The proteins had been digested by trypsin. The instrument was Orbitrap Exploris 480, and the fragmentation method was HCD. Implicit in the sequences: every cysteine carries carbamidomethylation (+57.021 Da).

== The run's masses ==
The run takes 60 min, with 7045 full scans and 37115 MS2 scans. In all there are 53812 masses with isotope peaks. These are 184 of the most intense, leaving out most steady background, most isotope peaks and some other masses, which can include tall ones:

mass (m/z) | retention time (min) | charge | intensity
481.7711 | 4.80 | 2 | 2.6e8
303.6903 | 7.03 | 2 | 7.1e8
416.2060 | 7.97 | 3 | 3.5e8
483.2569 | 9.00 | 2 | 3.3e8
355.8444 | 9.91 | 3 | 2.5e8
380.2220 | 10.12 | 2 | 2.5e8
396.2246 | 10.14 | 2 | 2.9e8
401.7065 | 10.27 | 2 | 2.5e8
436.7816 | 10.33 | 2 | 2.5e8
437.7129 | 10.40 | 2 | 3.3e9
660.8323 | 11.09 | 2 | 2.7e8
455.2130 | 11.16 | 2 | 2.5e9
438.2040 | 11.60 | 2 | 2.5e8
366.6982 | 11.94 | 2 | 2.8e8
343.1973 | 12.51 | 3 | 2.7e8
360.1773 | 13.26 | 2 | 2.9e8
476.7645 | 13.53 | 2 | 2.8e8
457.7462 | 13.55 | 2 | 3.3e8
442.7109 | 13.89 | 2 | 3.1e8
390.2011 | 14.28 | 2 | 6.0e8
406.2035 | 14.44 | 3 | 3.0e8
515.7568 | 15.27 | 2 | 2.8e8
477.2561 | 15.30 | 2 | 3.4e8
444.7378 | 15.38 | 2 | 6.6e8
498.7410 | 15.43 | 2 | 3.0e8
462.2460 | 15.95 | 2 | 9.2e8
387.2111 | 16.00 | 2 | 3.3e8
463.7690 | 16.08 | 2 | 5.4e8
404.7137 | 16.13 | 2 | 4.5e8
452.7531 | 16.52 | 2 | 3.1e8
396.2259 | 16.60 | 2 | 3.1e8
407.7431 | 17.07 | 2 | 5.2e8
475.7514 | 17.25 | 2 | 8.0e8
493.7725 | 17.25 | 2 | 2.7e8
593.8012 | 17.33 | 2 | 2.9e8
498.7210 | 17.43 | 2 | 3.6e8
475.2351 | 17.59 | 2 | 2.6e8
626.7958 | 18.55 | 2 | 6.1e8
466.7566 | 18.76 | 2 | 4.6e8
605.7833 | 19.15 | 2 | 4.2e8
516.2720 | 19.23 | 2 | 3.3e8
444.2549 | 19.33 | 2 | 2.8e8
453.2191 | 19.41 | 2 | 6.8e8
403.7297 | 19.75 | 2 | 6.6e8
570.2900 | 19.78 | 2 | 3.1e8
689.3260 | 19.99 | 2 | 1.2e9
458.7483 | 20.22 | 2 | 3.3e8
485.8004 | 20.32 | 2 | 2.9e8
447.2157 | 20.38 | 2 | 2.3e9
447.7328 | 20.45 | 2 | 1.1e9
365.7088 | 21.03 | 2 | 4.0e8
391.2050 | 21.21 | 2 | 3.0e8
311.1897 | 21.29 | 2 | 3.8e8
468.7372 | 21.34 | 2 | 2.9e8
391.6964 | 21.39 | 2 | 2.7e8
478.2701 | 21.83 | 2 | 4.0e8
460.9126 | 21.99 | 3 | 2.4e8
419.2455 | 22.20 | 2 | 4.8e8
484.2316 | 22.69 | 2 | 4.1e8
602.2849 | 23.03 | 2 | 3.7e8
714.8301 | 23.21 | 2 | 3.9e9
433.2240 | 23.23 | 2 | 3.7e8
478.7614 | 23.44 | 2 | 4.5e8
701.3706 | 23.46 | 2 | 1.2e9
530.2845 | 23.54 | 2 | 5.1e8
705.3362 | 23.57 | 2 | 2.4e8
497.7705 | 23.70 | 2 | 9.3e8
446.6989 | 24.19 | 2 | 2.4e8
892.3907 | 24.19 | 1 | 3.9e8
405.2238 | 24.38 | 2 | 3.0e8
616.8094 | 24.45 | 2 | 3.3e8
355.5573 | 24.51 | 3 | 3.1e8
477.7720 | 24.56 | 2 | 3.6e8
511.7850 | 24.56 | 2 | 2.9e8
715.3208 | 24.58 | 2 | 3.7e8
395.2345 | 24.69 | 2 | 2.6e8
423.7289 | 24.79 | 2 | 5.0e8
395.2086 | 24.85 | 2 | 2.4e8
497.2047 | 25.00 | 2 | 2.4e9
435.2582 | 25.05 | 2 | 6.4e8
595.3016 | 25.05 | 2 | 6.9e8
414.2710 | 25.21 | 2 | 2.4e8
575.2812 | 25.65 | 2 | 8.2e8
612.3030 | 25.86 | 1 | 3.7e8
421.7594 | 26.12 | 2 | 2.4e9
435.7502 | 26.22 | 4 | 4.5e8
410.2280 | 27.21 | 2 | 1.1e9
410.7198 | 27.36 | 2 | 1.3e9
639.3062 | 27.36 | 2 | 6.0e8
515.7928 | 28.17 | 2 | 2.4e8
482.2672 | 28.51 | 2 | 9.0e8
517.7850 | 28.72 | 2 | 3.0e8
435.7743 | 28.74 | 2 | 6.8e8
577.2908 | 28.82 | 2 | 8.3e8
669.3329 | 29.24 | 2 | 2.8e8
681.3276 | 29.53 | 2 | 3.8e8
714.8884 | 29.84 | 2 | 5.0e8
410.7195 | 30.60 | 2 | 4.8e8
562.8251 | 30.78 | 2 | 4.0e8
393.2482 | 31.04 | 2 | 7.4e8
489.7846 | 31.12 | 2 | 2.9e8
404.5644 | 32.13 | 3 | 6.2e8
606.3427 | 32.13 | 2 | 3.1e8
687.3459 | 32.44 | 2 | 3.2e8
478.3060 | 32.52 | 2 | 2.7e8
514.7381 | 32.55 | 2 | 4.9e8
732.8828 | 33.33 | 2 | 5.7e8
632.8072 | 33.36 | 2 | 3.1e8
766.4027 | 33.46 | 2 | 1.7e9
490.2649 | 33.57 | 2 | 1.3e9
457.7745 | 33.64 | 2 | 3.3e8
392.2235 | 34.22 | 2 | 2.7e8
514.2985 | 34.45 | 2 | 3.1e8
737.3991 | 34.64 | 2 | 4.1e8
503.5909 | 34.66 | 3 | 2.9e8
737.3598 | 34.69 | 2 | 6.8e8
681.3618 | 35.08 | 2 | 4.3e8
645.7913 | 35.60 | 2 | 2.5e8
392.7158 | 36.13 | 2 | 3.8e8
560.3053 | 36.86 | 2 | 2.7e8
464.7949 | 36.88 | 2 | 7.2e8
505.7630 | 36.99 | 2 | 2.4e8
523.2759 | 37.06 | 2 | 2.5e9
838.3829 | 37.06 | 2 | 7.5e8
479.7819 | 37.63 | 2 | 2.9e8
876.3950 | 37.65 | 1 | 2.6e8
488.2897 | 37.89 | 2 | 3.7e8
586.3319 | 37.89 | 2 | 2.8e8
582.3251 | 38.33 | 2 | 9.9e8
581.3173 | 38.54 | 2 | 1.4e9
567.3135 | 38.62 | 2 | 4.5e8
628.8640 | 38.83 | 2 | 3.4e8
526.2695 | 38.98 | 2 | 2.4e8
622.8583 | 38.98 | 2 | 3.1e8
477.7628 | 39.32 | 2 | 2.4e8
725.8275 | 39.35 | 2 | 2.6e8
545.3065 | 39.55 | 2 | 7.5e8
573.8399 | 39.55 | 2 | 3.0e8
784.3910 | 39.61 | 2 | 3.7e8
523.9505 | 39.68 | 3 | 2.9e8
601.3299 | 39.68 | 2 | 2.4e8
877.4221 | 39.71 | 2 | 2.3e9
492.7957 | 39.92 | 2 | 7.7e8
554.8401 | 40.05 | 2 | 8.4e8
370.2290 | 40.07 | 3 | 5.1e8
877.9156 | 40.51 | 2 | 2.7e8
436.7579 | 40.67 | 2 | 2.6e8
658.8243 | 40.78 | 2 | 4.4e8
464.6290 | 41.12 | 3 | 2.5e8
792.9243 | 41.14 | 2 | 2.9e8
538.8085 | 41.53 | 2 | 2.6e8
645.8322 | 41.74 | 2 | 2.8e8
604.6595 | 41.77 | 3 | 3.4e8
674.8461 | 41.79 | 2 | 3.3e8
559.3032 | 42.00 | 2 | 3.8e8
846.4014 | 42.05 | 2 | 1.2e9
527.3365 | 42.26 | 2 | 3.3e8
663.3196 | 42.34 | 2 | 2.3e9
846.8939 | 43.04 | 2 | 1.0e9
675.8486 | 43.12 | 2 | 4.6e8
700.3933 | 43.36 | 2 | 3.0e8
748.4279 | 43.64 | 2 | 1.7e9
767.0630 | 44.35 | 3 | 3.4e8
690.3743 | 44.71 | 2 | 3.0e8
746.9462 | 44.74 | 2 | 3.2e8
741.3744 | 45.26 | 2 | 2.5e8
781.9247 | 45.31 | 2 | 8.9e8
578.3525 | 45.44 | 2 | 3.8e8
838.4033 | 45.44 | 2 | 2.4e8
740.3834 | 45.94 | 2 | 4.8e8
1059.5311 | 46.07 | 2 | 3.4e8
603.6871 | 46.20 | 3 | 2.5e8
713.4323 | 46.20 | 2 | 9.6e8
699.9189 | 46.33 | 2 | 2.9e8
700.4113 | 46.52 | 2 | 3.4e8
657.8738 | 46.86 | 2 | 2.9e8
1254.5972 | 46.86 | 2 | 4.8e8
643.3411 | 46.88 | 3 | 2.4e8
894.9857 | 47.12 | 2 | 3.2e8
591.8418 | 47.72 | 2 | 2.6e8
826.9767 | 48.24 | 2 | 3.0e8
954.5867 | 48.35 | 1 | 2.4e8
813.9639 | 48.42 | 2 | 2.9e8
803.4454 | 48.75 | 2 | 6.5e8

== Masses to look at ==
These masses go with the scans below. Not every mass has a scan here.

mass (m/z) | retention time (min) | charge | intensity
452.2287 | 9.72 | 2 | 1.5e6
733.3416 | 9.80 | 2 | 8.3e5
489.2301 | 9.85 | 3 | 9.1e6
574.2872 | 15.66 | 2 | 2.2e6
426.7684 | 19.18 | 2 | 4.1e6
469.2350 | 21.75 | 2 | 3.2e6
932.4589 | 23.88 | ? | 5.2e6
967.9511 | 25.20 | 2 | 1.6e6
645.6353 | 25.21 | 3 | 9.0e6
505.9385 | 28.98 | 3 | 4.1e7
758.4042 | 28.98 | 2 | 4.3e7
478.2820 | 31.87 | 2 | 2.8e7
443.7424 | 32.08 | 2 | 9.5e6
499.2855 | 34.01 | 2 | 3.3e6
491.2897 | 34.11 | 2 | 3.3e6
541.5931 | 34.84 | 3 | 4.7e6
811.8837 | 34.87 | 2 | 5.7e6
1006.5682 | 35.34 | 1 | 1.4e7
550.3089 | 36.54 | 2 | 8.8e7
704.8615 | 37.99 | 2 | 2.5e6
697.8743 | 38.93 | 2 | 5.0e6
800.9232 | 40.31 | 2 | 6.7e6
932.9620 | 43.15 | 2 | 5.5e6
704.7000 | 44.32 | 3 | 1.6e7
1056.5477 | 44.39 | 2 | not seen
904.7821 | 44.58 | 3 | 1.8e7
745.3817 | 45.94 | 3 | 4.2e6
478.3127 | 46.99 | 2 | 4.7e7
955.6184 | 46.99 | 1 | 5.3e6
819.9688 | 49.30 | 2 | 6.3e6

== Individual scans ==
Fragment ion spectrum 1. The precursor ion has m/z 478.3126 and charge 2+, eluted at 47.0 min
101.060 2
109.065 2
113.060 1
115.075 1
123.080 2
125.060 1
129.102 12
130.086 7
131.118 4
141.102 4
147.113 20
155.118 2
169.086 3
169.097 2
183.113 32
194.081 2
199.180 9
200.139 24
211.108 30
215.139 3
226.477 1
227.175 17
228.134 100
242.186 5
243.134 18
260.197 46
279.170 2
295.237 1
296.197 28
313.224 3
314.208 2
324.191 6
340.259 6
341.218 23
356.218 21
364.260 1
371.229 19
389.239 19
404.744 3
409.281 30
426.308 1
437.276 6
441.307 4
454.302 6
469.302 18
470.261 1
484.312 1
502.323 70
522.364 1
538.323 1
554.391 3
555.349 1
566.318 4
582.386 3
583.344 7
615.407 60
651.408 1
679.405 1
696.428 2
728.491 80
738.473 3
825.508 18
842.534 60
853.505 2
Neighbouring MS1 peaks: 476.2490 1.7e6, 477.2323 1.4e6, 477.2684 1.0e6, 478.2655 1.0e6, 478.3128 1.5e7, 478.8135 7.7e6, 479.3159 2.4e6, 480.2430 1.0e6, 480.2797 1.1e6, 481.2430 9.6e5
Peaks accounted for:
y1	147.113
y2	260.197
y4	502.323
y5	615.407
y6	728.491
b2	228.134
b3	341.218
b4	454.302
b5	583.344
b6	696.428
y1-H2O	129.102
y1-NH3	130.086
y2-H2O	242.186
y4-H2O	484.312
b2-NH3	211.108
b3-NH3	324.191
b4-NH3	437.276
b5-NH3	566.318
b6-NH3	679.405
a2	200.139
a3	313.224
a4	426.308
a5	555.349
parent-H2O++	469.302
internal IL-CO	199.180
internal LE-CO	215.139
internal IL	227.175
internal LE	243.134
internal ILE	356.218
Putative peptide: VQILEILK
Estimated probability: 99%

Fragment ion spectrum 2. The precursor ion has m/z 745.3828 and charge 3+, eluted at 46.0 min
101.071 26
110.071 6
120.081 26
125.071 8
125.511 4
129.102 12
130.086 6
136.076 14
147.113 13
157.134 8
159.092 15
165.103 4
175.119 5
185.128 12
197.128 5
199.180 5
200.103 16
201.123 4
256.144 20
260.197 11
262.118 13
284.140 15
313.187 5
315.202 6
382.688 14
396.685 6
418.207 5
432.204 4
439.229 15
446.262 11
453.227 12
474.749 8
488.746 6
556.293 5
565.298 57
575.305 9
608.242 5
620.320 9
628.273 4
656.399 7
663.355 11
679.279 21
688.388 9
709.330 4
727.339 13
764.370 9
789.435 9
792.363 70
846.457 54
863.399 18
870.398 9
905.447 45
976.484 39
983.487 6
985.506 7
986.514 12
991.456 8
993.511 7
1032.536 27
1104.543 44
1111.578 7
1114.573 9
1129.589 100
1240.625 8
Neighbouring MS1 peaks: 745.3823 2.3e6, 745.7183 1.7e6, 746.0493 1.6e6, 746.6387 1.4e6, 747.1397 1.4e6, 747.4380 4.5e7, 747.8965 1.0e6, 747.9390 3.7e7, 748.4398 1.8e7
Peaks accounted for:
y1	147.113
y2	260.197
y4	446.262
y5	575.305
y6	688.388
y7	789.435
y8	846.457
y9	1032.536
y10	1129.589
y10++	565.298
b7	608.242
b8	679.279
b9	792.363
b9++	396.685
b10	905.447
b10++	453.227
b11	976.484
b11++	488.746
b12	1104.543
y1-H2O	129.102
y1-NH3	130.086
y10-H2O	1111.578
y10-H2O++	556.293
y11-NH3	1240.625
y11-H2O++	620.320
b16-H2O++	764.370
internal AI-CO	157.134
internal AI	185.128
internal AQ	200.103
internal PW-CO	256.144
internal PW	284.140
internal LAQ	313.187
Imm-Q	101.071
Imm-H	110.071
Imm-W	159.092
Putative peptide: GGGPSHDAILAQPWGTLEGEIK via the M+1 peak
Estimated probability: 99%

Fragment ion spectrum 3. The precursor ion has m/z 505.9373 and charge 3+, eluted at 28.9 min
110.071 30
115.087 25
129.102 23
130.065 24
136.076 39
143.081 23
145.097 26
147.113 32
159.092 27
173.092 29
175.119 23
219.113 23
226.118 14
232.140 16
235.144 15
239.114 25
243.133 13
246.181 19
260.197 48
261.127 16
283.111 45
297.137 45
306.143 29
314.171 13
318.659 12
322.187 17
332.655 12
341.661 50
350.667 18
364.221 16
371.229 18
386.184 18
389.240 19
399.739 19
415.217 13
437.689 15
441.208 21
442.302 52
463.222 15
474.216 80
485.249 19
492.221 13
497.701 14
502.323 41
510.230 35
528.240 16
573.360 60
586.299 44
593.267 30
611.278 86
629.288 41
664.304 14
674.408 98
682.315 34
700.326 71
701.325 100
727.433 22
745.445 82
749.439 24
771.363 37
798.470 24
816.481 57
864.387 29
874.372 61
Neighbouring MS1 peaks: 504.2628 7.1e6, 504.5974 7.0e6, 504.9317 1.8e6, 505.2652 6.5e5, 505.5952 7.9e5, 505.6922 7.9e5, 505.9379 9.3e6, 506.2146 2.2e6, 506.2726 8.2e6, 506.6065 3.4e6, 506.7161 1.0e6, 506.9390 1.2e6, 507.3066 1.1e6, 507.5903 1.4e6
Peaks accounted for:
y1	147.113
y2	260.197
y3	389.240
y4	502.323
y5	573.360
y6	674.408
y7	745.445
y8	816.481
b2	239.114
b4	441.208
b5	528.240
b6	629.288
b7	700.326
b7++	350.667
b8	771.363
b8++	386.184
y1-H2O	129.102
y3-H2O	371.229
y7-H2O	727.433
y7-H2O++	364.221
y8-H2O	798.470
y8-H2O++	399.739
b5-H2O	510.230
b6-H2O	611.278
b6-H2O++	306.143
b7-H2O	682.315
b7-H2O++	341.661
b10-H2O++	463.222
internal AA-CO	115.087
internal AA	143.081
internal TA-CO	145.097
internal TA	173.092
internal LE	243.133
internal ALE	314.171
internal TALE	415.217
Imm-H	110.071
Putative peptide: HTTTSTAAATALELK
Estimated probability: 99%

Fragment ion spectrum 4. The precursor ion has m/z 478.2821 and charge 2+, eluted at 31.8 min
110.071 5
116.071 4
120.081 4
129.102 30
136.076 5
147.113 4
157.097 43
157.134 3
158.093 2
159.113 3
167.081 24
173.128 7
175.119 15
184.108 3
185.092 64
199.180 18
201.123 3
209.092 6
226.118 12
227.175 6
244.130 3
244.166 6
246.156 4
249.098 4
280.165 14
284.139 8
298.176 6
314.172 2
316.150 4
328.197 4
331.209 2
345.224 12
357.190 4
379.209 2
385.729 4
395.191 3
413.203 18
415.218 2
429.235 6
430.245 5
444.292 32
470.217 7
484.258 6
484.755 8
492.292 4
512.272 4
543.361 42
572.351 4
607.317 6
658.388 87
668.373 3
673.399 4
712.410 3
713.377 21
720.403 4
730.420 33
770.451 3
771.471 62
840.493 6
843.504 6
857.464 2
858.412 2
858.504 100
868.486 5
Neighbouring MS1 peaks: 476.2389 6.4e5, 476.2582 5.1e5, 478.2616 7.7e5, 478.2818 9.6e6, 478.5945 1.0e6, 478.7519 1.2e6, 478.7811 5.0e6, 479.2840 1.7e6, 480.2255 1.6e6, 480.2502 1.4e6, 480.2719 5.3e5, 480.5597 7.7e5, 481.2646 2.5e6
Peaks accounted for:
y1	175.119
y2	246.156
y3	345.224
y4	444.292
y5	543.361
y6	658.388
y7	771.471
y8	858.504
b2	185.092
b3	298.176
b4	413.203
b5	512.272
y1-NH3	158.093
y3-NH3	328.197
y8-H2O	840.493
b2-H2O	167.081
b3-H2O	280.165
b4-H2O	395.191
a2	157.097
internal SI-CO	173.128
internal SI	201.123
internal DVV	314.172
internal SID	316.150
internal SIDV	415.218
Putative peptide: PSIDVVVAR
Estimated probability: 99%

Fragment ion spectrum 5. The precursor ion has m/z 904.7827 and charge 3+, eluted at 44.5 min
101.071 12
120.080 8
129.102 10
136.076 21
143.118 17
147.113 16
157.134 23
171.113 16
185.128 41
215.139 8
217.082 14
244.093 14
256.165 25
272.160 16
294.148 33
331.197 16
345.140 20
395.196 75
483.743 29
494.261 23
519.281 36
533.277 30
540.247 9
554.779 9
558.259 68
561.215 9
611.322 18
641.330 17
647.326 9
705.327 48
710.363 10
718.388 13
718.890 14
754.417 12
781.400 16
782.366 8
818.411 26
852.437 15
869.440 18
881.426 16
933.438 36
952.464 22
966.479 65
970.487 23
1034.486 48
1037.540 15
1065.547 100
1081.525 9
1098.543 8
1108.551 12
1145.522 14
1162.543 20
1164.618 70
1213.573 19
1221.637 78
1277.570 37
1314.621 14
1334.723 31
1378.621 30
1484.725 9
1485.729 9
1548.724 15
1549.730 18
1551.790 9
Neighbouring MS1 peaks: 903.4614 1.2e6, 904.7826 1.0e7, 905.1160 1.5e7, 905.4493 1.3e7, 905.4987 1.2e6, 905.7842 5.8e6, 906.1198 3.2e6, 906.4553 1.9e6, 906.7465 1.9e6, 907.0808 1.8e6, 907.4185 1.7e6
Peaks accounted for:
y1	147.113
y2	294.148
y3	395.196
y4	558.259
y5	705.327
y6	818.411
y7	933.438
y8	1034.486
y9	1162.543
y10	1277.570
y11	1378.621
y13	1548.724
b2	185.128
b3	256.165
b7	710.363
b8	781.400
b9	852.437
b10	966.479
b10++	483.743
b11	1065.547
b11++	533.277
b12	1164.618
b13	1221.637
b13++	611.322
b14	1334.723
b15++	718.388
y1-H2O	129.102
y3-CH4SO	331.197
y4-CH4SO	494.261
y4-H2O	540.247
y5-CH4SO	641.330
y6-CH4SO	754.417
y7-CH4SO	869.440
y8-CH4SO	970.487
y9-CH4SO	1098.543
y9-NH3	1145.522
y10-CH4SO	1213.573
y11-CH4SO	1314.621
y13-CH4SO	1484.725
a2	157.134
internal GL-CO	143.118
internal GL	171.113
internal LT	215.139
internal TD	217.082
internal DQ	244.093
internal GLT	272.160
internal TDQ	345.140
Imm-Q	101.071
Imm-F	120.080
Imm-Y	136.076
b15++ isotope	718.890
y13-CH4SO isotope	1485.729
y13 isotope	1549.730
Putative peptide: IAAYGPHAANVVGLTDQTDLFYTM(ox)K
Estimated probability: 99%

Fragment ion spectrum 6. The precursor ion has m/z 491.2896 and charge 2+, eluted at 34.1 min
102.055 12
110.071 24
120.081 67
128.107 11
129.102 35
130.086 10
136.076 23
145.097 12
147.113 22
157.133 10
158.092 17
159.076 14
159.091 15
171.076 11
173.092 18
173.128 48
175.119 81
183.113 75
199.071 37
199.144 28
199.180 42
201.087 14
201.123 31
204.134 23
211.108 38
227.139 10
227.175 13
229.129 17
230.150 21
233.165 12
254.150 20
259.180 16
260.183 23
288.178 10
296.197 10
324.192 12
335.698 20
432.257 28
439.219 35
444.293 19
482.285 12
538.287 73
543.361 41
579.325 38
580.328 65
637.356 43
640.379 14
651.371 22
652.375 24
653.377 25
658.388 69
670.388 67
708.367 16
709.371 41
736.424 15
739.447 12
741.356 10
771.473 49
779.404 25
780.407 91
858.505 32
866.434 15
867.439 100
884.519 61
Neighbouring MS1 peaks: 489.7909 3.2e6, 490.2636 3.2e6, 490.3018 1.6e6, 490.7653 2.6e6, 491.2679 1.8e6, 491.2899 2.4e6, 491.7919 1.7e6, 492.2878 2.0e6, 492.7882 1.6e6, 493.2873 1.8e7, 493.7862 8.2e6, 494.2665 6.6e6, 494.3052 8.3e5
Against scan 4, this peptide measures about 26.01 Da heavier. The peaks in common include scan 4's y1, y4, y5, y6, y7 and y8. Shifted by that mass: that scan's b2 to 211.108, b3 to 324.192, b4 to 439.219, b5 to 538.287.
Peaks accounted for:
y1	175.119
y4	444.293
y5	543.361
y6	658.388
y7	771.473
y8	858.505
b2	211.108
b3	324.192
b4	439.219
b5	538.287
b6	637.356
b7	736.424
y1-NH3	158.092
y2-NH3	229.129
y6-H2O	640.379
a2	183.113
a3	296.197
parent-H2O++	482.285
Putative peptide: (+26)-PSIDVVVAR
Estimated probability: 85%

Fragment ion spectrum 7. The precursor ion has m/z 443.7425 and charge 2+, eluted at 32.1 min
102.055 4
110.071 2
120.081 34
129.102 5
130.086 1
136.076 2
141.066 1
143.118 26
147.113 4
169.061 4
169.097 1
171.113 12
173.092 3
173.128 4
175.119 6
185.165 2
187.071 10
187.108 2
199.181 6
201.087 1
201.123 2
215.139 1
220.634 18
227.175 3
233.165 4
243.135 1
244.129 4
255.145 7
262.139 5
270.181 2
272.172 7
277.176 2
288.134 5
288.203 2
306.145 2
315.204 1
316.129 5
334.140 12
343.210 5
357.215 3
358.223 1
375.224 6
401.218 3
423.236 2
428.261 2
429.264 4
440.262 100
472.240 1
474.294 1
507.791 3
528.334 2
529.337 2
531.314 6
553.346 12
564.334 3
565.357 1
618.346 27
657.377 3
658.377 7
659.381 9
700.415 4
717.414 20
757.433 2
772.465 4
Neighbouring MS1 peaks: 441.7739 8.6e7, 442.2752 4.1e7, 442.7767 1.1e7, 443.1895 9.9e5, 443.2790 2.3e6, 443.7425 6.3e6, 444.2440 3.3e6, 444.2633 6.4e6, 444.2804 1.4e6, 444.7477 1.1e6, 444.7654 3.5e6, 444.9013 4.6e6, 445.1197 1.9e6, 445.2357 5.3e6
Peaks accounted for:
y1	175.119
y2	272.172
y3	343.210
y4	440.262
y4++	220.634
y5	553.346
y5++	277.176
y6	700.415
y7	757.433
b2	187.071
b3	334.140
y2-NH3	255.145
y4-NH3	423.236
b2-H2O	169.061
b3-H2O	316.129
a1	102.055
a3	306.145
internal PA	169.097
Imm-F	120.081
Putative peptide: EGFLPAPR
Estimated probability: 99%
Probably co-isolated: GLVSGVLDK (2+, m/z 444.26): y1 147.113, b2 171.113, y2 262.139, b3 270.181, b4 357.215, y3 375.224, y4 474.294, y5 531.314, y6 618.346, y7 717.414

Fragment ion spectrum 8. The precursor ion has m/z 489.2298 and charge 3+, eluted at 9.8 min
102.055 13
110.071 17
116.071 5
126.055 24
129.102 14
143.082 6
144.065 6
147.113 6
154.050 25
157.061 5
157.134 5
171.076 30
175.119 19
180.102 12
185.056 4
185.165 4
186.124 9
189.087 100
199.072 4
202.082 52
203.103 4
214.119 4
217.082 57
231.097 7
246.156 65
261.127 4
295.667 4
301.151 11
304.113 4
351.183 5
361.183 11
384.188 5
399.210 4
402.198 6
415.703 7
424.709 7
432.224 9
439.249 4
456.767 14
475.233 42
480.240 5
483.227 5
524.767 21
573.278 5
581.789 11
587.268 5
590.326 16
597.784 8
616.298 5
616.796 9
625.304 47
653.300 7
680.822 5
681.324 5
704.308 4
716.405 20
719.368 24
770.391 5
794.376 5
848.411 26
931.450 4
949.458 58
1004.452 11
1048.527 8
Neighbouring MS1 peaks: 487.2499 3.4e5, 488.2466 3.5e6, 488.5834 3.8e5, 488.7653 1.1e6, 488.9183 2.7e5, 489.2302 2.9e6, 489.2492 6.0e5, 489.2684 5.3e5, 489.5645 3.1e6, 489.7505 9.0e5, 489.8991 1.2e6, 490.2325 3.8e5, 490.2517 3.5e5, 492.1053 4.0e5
Peaks accounted for:
y1	175.119
y2	246.156
y3	361.183
y5	590.326
y5++	295.667
y6	719.368
y7	848.411
y7++	424.709
y8	949.458
y8++	475.233
y9	1048.527
y9++	524.767
y10++	581.789
y11++	625.304
b2	217.082
b3	304.113
y6-H2O++	351.183
y7-H2O++	415.703
y8-H2O	931.450
y10-NH3++	573.278
y11-H2O++	616.298
y11-NH3++	616.796
y12-H2O++	680.822
b2-H2O	199.072
a2	189.087
parent-H2O+++	483.227
internal NV-CO	186.124
internal SN	202.082
internal TE-CO	203.103
internal NV	214.119
internal TE	231.097
internal SNV	301.151
internal SNVT	402.198
Imm-E	102.055
y12-H2O++ isotope	681.324
Putative peptide: SESNVTEETKDAR
Estimated probability: 99%

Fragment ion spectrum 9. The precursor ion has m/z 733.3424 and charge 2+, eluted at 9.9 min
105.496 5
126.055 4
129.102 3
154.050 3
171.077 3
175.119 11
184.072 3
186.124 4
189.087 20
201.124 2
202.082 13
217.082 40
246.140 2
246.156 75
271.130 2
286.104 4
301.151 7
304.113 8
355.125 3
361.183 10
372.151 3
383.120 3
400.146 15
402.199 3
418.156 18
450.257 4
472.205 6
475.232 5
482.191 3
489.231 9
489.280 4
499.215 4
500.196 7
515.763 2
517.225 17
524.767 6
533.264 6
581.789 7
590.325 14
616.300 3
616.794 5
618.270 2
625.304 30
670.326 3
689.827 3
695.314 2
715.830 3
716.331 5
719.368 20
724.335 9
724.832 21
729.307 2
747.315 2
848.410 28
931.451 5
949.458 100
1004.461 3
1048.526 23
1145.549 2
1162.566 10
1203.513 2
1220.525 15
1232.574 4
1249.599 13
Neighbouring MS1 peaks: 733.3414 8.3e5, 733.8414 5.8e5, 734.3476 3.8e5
Same neutral mass as scan 8, in a different charge state and at about the same time. The peaks in common include that scan's y6, y7, y8, y8++, y9, y9++, y10++ and y11++.
Peaks accounted for:
y1	175.119
y2	246.156
y3	361.183
y4	489.280
y5	590.325
y6	719.368
y7	848.410
y8	949.458
y8++	475.232
y9	1048.526
y9++	524.767
y10	1162.566
y10++	581.789
y11	1249.599
y11++	625.304
y12++	689.827
b2	217.082
b3	304.113
b4	418.156
b5	517.225
b6	618.270
b7	747.315
b11	1220.525
y8-H2O	931.451
y9-H2O++	515.763
y10-NH3	1145.549
y11-NH3	1232.574
y11-H2O++	616.300
y11-NH3++	616.794
b3-H2O	286.104
b4-H2O	400.146
b5-H2O	499.215
b5-NH3	500.196
b7-H2O	729.307
a2	189.087
a5	489.231
parent-H2O++	724.335
parent-NH3++	724.832
internal SN-H2O	184.072
internal VT	201.124
internal SN	202.082
internal SNV	301.151
internal SNVT	402.199
Putative peptide: SESNVTEETKDAR
Estimated probability: 99%

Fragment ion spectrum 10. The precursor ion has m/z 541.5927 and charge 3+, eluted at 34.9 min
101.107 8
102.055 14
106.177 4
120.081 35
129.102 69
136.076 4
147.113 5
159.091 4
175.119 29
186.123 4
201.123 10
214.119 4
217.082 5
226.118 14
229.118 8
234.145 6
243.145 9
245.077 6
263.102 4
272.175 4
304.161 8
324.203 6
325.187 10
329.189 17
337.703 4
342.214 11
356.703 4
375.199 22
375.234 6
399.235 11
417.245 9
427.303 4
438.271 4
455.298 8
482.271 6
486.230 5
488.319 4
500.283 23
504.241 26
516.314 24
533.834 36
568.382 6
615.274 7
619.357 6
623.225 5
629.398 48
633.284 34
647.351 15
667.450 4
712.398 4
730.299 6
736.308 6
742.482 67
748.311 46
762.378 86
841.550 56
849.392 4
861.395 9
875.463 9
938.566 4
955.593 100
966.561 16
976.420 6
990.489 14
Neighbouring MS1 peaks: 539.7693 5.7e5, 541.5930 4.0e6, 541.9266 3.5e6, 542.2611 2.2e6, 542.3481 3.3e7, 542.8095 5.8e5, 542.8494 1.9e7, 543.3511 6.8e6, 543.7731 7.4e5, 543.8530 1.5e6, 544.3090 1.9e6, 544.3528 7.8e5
Peaks accounted for:
y1	175.119
y2	304.161
y3	375.199
y4	504.241
y5	633.284
y6	748.311
y7	861.395
y8	976.420
b3	399.235
b4	500.283
b5	647.351
b6	762.378
b7	875.463
b8	990.489
y4-H2O	486.230
y5-H2O	615.274
y6-H2O	730.299
b4-H2O	482.271
a5	619.357
Imm-E	102.055
Imm-F	120.081
Putative peptide: RLETFDLDEEAER
Estimated probability: 99%
Probably co-isolated: KNVLLVIER (2+, m/z 542.35): b2 243.145, b3 342.214, y3 417.245, b4 455.298, y4 516.314, b5 568.382, y5 629.398, b6 667.450, y6 742.482, y7 841.550, y8 955.593

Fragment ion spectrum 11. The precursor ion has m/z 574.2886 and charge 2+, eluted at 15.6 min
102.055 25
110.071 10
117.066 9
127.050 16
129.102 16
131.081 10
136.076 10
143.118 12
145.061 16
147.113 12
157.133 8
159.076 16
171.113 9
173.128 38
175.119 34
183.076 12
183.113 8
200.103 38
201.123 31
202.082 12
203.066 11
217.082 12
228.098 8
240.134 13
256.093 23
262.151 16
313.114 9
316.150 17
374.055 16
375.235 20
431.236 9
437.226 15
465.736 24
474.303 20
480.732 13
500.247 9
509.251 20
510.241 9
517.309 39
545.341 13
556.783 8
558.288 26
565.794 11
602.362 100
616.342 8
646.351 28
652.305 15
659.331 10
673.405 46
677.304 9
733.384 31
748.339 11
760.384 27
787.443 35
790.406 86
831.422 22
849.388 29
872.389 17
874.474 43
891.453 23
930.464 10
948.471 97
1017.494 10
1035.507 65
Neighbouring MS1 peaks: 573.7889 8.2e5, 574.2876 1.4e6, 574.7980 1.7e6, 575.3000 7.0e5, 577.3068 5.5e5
Peaks accounted for:
y1	175.119
y2	262.151
y3	375.235
y4	474.303
y5	545.341
y6	602.362
y7	673.405
y8	787.443
y9	874.474
b2	145.061
b2-H2O	127.050
b3-H2O	256.093
a2	117.066
internal AGA	200.103
Imm-E	102.055
Putative peptide: GSESNAGAVISR
Estimated probability: 99%

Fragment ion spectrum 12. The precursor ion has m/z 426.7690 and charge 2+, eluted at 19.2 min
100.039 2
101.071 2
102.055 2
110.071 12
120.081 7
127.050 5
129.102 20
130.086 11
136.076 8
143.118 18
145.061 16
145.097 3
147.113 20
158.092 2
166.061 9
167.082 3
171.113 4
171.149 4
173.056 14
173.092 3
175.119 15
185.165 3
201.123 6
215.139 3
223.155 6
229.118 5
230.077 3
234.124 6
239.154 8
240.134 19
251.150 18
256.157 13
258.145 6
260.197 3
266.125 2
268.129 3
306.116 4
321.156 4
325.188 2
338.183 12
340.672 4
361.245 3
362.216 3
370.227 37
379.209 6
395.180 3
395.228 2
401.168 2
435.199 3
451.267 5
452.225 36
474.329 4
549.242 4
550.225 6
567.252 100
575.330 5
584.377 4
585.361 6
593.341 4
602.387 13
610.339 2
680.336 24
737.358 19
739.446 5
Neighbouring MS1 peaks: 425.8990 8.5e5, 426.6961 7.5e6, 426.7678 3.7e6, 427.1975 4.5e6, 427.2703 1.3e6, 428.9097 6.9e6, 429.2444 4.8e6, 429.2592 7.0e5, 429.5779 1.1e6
Peaks accounted for:
y1	147.113
y2	260.197
y3	361.245
y4	474.329
y5	602.387
y6	739.446
y6++	370.227
b2	251.150
b3	379.209
b5	593.341
y1-H2O	129.102
y1-NH3	130.086
y5-H2O	584.377
y5-NH3	585.361
b5-H2O	575.330
a2	223.155
Imm-Q	101.071
Imm-H	110.071
Putative peptide: LHQLTLK
Estimated probability: 99%

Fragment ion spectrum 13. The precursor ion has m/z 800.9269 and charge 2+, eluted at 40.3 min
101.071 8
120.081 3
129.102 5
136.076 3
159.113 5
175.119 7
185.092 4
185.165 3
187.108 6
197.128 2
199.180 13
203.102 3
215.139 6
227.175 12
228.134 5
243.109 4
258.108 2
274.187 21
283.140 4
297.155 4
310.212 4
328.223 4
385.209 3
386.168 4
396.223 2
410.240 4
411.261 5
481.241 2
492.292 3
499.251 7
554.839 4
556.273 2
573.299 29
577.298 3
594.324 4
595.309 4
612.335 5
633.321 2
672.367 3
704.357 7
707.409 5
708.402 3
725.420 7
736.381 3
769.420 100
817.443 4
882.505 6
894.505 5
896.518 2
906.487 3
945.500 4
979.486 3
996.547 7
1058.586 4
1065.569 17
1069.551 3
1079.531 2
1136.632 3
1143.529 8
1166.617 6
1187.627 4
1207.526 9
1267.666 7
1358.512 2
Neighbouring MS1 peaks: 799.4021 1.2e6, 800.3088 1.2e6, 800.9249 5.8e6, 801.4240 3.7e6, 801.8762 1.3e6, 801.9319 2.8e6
Peaks accounted for:
y5	633.321
y6	704.357
y7	817.443
y8	945.500
y9	1058.586
y10	1187.627
b2	187.108
y1-H2O	129.102
b4-H2O	396.223
a2	159.113
Imm-Q	101.071
Putative peptide: SVVQELQIAQEQTK
Estimated probability: 90%

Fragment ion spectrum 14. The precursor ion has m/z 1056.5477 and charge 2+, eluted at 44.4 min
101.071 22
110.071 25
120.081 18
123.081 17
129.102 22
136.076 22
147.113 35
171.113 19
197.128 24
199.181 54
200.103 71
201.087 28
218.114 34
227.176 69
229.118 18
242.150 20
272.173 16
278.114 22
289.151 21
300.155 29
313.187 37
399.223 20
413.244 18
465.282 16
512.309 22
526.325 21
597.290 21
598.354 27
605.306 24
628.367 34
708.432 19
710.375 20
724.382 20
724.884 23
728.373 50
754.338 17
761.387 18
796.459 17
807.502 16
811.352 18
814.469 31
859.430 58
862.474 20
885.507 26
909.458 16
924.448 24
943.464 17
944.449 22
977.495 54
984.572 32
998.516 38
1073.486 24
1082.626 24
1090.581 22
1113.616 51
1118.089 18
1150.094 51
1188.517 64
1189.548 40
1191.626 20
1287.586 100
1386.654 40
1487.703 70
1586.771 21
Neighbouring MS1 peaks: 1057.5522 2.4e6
Peaks accounted for:
y1	147.113
y6	728.373
y8	944.449
y9	1073.486
y10	1188.517
y11	1287.586
y12	1386.654
y13	1487.703
y14	1586.771
y17++	943.464
b2	227.176
b5	526.325
y1-H2O	129.102
b7-H2O	708.432
b8-H2O	807.502
a2	199.181
internal IGE	300.155
internal IGEV	399.223
Imm-H	110.071
Imm-F	120.081
Putative peptide: ILIGEVTVVDESEPFAHEK
Estimated probability: 99%

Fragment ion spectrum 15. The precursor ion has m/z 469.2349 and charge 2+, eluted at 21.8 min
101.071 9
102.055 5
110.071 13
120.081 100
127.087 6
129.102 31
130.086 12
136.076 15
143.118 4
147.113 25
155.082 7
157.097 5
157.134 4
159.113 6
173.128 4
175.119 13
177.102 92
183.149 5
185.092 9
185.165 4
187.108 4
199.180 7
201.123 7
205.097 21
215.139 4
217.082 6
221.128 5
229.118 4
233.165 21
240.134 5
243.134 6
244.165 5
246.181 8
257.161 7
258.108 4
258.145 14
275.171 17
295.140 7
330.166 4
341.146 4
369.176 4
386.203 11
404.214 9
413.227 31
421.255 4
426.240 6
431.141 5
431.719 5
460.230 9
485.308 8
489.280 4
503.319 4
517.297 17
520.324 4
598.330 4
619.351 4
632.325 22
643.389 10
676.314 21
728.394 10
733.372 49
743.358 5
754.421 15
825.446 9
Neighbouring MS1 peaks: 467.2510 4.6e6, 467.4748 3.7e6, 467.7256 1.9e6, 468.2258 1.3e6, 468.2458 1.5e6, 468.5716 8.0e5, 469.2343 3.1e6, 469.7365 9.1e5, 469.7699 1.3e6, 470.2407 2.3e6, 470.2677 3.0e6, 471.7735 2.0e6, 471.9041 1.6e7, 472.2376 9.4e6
Peaks accounted for:
y1	147.113
y2	275.171
y3	404.214
y4	517.297
y5	632.325
y6	733.372
b2	205.097
y1-H2O	129.102
y1-NH3	130.086
y2-H2O	257.161
y2-NH3	258.145
y3-H2O	386.203
y7-H2O++	431.719
a2	177.102
parent-H2O++	460.230
internal DI-CO	201.123
internal IE-CO	215.139
internal TD	217.082
internal DI	229.118
internal IE	243.134
internal EQ	258.108
internal TDI	330.166
Imm-Q	101.071
Imm-E	102.055
Imm-F	120.081
Putative peptide: GFTDIEQK
Estimated probability: 99%

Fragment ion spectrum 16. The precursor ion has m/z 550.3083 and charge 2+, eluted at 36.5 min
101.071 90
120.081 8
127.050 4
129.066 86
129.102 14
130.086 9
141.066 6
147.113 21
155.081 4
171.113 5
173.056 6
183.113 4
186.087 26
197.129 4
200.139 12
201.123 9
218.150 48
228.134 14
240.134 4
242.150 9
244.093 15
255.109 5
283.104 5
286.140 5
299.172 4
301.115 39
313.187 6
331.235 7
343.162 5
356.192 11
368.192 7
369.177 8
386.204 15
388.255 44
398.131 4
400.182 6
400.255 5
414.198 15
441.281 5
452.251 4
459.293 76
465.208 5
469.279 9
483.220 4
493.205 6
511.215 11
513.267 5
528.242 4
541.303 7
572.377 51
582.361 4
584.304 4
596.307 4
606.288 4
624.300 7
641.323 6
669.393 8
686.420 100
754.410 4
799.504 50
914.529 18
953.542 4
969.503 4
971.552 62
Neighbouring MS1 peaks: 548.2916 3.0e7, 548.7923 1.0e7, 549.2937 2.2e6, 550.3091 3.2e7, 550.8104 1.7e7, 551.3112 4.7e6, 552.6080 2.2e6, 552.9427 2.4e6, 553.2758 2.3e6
Peaks accounted for:
y1	147.113
y2	218.150
y3	331.235
y4	388.255
y5	459.293
y6	572.377
y7	686.420
y8	799.504
y8++	400.255
y9	914.529
y10	971.552
b2	129.066
b3	186.087
b4	301.115
b5	414.198
b6	528.242
b7	641.323
y1-H2O	129.102
y1-NH3	130.086
y2-H2O	200.139
y2-NH3	201.123
y7-NH3	669.393
y10-H2O	953.542
b4-H2O	283.104
b6-NH3	511.215
b7-NH3	624.300
a2	101.071
a5	386.204
parent-H2O++	541.303
internal GI	171.113
internal GD	173.056
internal LN	228.134
internal IAG	242.150
internal AGD	244.093
internal GDL	286.140
internal NIA	299.172
internal AGIA	313.187
internal DLN	343.162
internal NIAG	356.192
internal GDLN	400.182
Putative peptide: GAGDLNIAGIAK
Estimated probability: 99%

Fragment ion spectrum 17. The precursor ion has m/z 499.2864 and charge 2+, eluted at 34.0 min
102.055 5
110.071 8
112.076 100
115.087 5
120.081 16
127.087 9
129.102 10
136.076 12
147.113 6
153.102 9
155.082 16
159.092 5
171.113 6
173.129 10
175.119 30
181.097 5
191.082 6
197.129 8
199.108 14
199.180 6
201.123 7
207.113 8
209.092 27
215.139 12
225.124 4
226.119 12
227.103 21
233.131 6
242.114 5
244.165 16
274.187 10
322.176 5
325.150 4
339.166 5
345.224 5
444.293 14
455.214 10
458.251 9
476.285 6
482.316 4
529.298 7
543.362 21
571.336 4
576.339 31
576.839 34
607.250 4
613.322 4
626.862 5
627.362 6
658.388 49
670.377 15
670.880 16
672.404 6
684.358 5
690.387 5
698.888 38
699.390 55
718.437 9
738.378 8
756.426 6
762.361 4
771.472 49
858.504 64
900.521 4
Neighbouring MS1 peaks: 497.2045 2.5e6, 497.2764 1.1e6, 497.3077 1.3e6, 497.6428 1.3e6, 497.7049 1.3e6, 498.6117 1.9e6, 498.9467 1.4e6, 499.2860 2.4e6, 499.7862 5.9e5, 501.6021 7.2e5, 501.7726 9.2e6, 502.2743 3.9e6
Against scan 4, this peptide measures about 42.01 Da heavier. The peaks in common include scan 4's y1, y3, y4, y5, y6, y7 and y8. Shifted by that mass: that scan's b2 to 227.103, b4 to 455.214.
Peaks accounted for:
y1	175.119
y3	345.224
y4	444.293
y5	543.362
y6	658.388
y7	771.472
y8	858.504
b2	227.103
b4	455.214
b2-H2O	209.092
b3-H2O	322.176
a1	112.076
a2	199.108
internal VA	171.113
internal SI-CO	173.129
internal SI	201.123
Putative peptide: (ac)-PSIDVVVAR
Estimated probability: 99%

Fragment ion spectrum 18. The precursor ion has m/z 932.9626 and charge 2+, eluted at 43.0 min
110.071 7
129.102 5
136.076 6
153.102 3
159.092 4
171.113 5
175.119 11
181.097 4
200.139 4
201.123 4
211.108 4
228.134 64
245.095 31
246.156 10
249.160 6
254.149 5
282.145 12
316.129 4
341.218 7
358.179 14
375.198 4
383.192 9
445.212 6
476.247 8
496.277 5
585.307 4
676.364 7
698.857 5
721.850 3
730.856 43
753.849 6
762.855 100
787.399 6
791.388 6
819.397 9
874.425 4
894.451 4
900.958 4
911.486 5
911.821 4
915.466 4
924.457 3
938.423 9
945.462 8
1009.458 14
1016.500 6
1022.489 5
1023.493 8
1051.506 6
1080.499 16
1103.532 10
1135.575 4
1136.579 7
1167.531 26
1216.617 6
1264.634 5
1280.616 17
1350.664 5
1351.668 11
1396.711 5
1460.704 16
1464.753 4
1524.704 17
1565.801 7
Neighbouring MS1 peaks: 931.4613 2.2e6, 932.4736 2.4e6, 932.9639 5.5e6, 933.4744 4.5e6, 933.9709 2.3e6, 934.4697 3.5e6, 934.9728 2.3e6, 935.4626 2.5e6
Peaks accounted for:
y1	175.119
y2	246.156
y3	375.198
y4	476.247
y6	676.364
y7	791.388
y8	938.423
y9	1009.458
y10	1080.499
y11	1167.531
y12	1280.616
y14	1524.704
y14++	762.855
y15++	819.397
b2	228.134
b3	341.218
b5	585.307
y8-CH4SO	874.425
y9-CH4SO	945.462
y10-CH4SO	1016.500
y11-CH4SO	1103.532
y12-CH4SO	1216.617
y14-CH4SO	1460.704
y14-CH4SO++	730.856
y14-H2O++	753.849
y15-CH4SO++	787.399
b2-NH3	211.108
a2	200.139
parent-CH4SO++	900.958
internal LS	201.123
internal PM(ox)	245.095
internal IPM(ox)	358.179
internal PM(ox)LS	445.212
Putative peptide: LNIPM(ox)LSAAM(ox)DTVTEAR
Estimated probability: 99%

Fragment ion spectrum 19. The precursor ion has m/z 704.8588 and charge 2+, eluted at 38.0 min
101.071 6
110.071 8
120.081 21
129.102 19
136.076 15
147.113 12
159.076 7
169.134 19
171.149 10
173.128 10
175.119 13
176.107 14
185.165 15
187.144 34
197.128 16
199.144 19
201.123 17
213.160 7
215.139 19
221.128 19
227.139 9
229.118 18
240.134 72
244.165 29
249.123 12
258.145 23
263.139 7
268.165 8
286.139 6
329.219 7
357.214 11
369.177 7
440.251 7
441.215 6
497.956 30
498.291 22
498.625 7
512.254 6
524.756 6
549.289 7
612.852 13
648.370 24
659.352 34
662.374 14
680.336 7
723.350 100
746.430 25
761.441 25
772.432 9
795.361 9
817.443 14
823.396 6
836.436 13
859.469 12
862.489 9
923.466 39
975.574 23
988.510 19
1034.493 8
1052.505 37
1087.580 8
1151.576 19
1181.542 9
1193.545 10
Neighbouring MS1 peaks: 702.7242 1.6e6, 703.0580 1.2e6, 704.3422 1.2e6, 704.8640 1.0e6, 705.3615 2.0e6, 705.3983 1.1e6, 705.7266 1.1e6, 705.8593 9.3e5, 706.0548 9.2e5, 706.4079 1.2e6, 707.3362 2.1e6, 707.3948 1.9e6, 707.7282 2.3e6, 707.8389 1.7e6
Peaks accounted for:
y1	147.113
y3	441.215
y4	512.254
y6	723.350
y7	836.436
y8	923.466
y9	1052.505
y10	1151.576
b2	159.076
b3	258.145
b4	357.214
y1-H2O	129.102
y6-CH4SO	659.352
y7-CH4SO	772.432
y8-CH4SO	859.469
y9-CH4SO	988.510
y9-H2O	1034.493
y10-CH4SO	1087.580
b3-H2O	240.134
a4	329.219
Imm-F	120.081
Putative peptide: GTVVESLPNAM(ox)FK
Estimated probability: 99%

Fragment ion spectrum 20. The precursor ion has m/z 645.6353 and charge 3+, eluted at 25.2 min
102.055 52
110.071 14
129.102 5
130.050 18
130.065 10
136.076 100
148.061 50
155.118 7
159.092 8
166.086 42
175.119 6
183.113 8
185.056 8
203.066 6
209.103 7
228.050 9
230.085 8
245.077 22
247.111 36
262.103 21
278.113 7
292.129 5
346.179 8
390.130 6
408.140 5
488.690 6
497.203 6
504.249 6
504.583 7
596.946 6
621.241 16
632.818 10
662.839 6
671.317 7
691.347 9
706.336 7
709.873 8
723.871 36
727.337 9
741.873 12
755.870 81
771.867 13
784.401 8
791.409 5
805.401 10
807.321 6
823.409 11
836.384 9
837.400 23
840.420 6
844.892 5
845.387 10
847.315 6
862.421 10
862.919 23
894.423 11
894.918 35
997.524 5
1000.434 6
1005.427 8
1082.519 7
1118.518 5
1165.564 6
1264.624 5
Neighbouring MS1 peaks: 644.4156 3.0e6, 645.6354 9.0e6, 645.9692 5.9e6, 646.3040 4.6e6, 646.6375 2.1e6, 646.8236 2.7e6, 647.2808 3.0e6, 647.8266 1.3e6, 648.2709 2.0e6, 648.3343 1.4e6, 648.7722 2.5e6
Peaks accounted for:
y1	148.061
y2	262.103
y15++	844.892
b2	247.111
b3	346.179
b6	671.317
b7	784.401
b9	997.524
b12++	662.839
b13++	691.347
b14++	755.870
b15++	837.400
b16++	894.423
y1-H2O	130.050
y2-NH3	245.077
y3-NH3	408.140
y15-NH3++	836.384
b2-CH4SO	183.113
b8-H2O	823.409
internal YN	278.113
Imm-E	102.055
Imm-H	110.071
Imm-Y	136.076
y15++ isotope	845.387
Putative peptide: VM(ox)VTSHLGRPTEGEYNE
Estimated probability: 99%

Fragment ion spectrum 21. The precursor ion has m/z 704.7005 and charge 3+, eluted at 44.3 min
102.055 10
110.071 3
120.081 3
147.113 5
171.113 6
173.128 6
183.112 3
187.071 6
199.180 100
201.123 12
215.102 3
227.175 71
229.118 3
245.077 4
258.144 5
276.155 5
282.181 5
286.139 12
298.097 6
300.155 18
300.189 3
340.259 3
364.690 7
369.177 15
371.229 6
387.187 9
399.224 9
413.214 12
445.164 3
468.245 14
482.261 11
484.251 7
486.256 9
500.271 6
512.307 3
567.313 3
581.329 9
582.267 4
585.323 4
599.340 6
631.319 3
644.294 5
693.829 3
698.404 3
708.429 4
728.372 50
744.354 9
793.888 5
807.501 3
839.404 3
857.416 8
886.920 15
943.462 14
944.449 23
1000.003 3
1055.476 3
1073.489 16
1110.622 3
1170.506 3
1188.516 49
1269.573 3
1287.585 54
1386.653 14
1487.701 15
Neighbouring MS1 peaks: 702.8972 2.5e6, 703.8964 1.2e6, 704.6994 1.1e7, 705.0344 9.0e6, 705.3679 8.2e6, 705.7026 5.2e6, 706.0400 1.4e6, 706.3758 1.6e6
The same neutral mass as scan 14, in a different charge state and at about the same time. The peaks in common include scan 14's y6, y8, y9, y10, y11, y12, y13 and y17++.
Peaks accounted for:
y1	147.113
y2	276.155
y3	413.214
y4	484.251
y5	631.319
y6	728.372
y6++	364.690
y7	857.416
y8	944.449
y9	1073.489
y10	1188.516
y11	1287.585
y11++	644.294
y12	1386.653
y12++	693.829
y13	1487.701
y13++	744.354
y14++	793.888
y16++	886.920
y17++	943.462
y18++	1000.003
b2	227.175
b3	340.259
y2-H2O	258.144
y7-H2O	839.404
y9-H2O	1055.476
y10-H2O	1170.506
y11-H2O	1269.573
b7-H2O	708.429
b8-H2O	807.501
a2	199.180
internal IG	171.113
internal VT-CO	173.128
internal VT-H2O	183.112
internal GE	187.071
internal VT	201.123
internal VD	215.102
internal EV	229.118
internal DE	245.077
internal VTV-H2O	282.181
internal GEV	286.139
internal IGE	300.155
internal VTV	300.189
internal GEVT	387.187
internal IGEV	399.224
internal PFAHE	582.267
Imm-E	102.055
Imm-H	110.071
Imm-F	120.081
Putative peptide: ILIGEVTVVDESEPFAHEK
Estimated probability: 99%

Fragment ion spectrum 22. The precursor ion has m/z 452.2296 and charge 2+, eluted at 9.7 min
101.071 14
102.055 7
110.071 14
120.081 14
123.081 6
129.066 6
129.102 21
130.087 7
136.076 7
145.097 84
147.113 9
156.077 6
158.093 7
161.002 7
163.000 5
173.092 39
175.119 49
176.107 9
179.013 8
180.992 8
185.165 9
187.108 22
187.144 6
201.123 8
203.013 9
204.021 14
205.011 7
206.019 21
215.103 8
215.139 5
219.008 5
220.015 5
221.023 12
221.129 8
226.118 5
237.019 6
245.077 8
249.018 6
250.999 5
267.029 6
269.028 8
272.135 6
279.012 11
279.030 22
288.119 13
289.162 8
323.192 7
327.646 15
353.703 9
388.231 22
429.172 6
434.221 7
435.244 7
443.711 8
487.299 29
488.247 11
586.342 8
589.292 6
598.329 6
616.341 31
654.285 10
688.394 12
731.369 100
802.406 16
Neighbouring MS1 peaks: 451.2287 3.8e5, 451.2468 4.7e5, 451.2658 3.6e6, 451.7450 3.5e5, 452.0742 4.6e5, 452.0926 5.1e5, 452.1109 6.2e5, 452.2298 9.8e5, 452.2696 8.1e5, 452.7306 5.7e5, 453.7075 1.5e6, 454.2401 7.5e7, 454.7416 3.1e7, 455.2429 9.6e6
Peaks accounted for:
y1	175.119
y2	289.162
y3	388.231
y4	487.299
y5	616.341
y6	731.369
y7	802.406
b2	173.092
b3	288.119
y1-NH3	158.093
y2-NH3	272.135
y5-H2O	598.329
a2	145.097
internal DE	245.077
Imm-E	102.055
Putative peptide: TADEVVNR
Estimated probability: 99%

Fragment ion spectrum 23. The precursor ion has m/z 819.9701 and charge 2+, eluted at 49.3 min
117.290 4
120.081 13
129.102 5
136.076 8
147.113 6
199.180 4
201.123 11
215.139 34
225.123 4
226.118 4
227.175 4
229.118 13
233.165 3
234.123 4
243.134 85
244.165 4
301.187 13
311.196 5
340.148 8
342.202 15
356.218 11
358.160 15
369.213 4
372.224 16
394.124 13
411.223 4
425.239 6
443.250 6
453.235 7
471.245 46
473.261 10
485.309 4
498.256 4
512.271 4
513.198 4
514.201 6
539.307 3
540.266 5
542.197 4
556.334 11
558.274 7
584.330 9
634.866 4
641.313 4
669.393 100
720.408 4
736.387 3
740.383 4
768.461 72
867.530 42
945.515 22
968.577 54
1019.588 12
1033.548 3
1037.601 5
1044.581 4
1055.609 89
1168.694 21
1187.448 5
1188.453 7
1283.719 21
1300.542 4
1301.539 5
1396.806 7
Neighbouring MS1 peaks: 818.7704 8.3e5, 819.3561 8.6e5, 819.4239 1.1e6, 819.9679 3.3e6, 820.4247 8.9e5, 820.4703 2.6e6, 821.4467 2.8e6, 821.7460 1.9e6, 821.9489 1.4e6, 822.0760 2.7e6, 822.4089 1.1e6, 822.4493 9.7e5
Peaks accounted for:
y1	147.113
y2	244.165
y3	301.187
y4	372.224
y5	485.309
y7	669.393
y8	768.461
y9	867.530
y10	968.577
y11	1055.609
y12	1168.694
y13	1283.719
y14	1396.806
b2	243.134
b3	356.218
b4	471.245
b5	584.330
y1-H2O	129.102
y11-H2O	1037.601
b2-H2O	225.123
b4-H2O	453.235
a2	215.139
a4	443.250
a5	556.334
internal LS	201.123
internal AGP	226.118
internal LD	229.118
internal ELD-H2O	340.148
internal LDL	342.202
internal ELD	358.160
internal PSIA	369.213
Putative peptide: LELDLSTVVPSIAGPK
Estimated probability: 99%

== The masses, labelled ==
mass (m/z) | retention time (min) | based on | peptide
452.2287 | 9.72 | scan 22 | TADEVVNR
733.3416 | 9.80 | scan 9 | SESNVTEETKDAR
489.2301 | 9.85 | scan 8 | SESNVTEETKDAR
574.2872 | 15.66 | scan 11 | GSESNAGAVISR
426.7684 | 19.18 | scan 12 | LHQLTLK
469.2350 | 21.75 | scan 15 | GFTDIEQK
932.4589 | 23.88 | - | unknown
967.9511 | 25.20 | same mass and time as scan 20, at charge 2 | VM(ox)VTSHLGRPTEGEYNE
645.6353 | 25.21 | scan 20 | VM(ox)VTSHLGRPTEGEYNE
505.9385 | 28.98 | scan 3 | HTTTSTAAATALELK
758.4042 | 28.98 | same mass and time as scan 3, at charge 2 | HTTTSTAAATALELK
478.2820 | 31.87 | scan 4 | PSIDVVVAR
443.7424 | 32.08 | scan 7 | EGFLPAPR
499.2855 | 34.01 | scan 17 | (ac)-PSIDVVVAR
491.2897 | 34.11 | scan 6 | (+26)-PSIDVVVAR
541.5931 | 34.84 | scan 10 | RLETFDLDEEAER
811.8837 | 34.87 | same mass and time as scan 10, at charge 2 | RLETFDLDEEAER
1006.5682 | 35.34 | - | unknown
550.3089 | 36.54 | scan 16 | GAGDLNIAGIAK
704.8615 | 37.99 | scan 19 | GTVVESLPNAM(ox)FK
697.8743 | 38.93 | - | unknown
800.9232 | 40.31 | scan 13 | SVVQELQIAQEQTK
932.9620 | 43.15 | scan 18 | LNIPM(ox)LSAAM(ox)DTVTEAR
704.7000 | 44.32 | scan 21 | ILIGEVTVVDESEPFAHEK
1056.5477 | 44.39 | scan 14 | ILIGEVTVVDESEPFAHEK
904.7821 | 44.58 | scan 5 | IAAYGPHAANVVGLTDQTDLFYTM(ox)K
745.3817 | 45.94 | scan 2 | GGGPSHDAILAQPWGTLEGEIK via the M+1 peak
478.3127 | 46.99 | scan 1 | VQILEILK
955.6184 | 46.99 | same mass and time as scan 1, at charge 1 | VQILEILK
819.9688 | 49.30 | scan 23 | LELDLSTVVPSIAGPK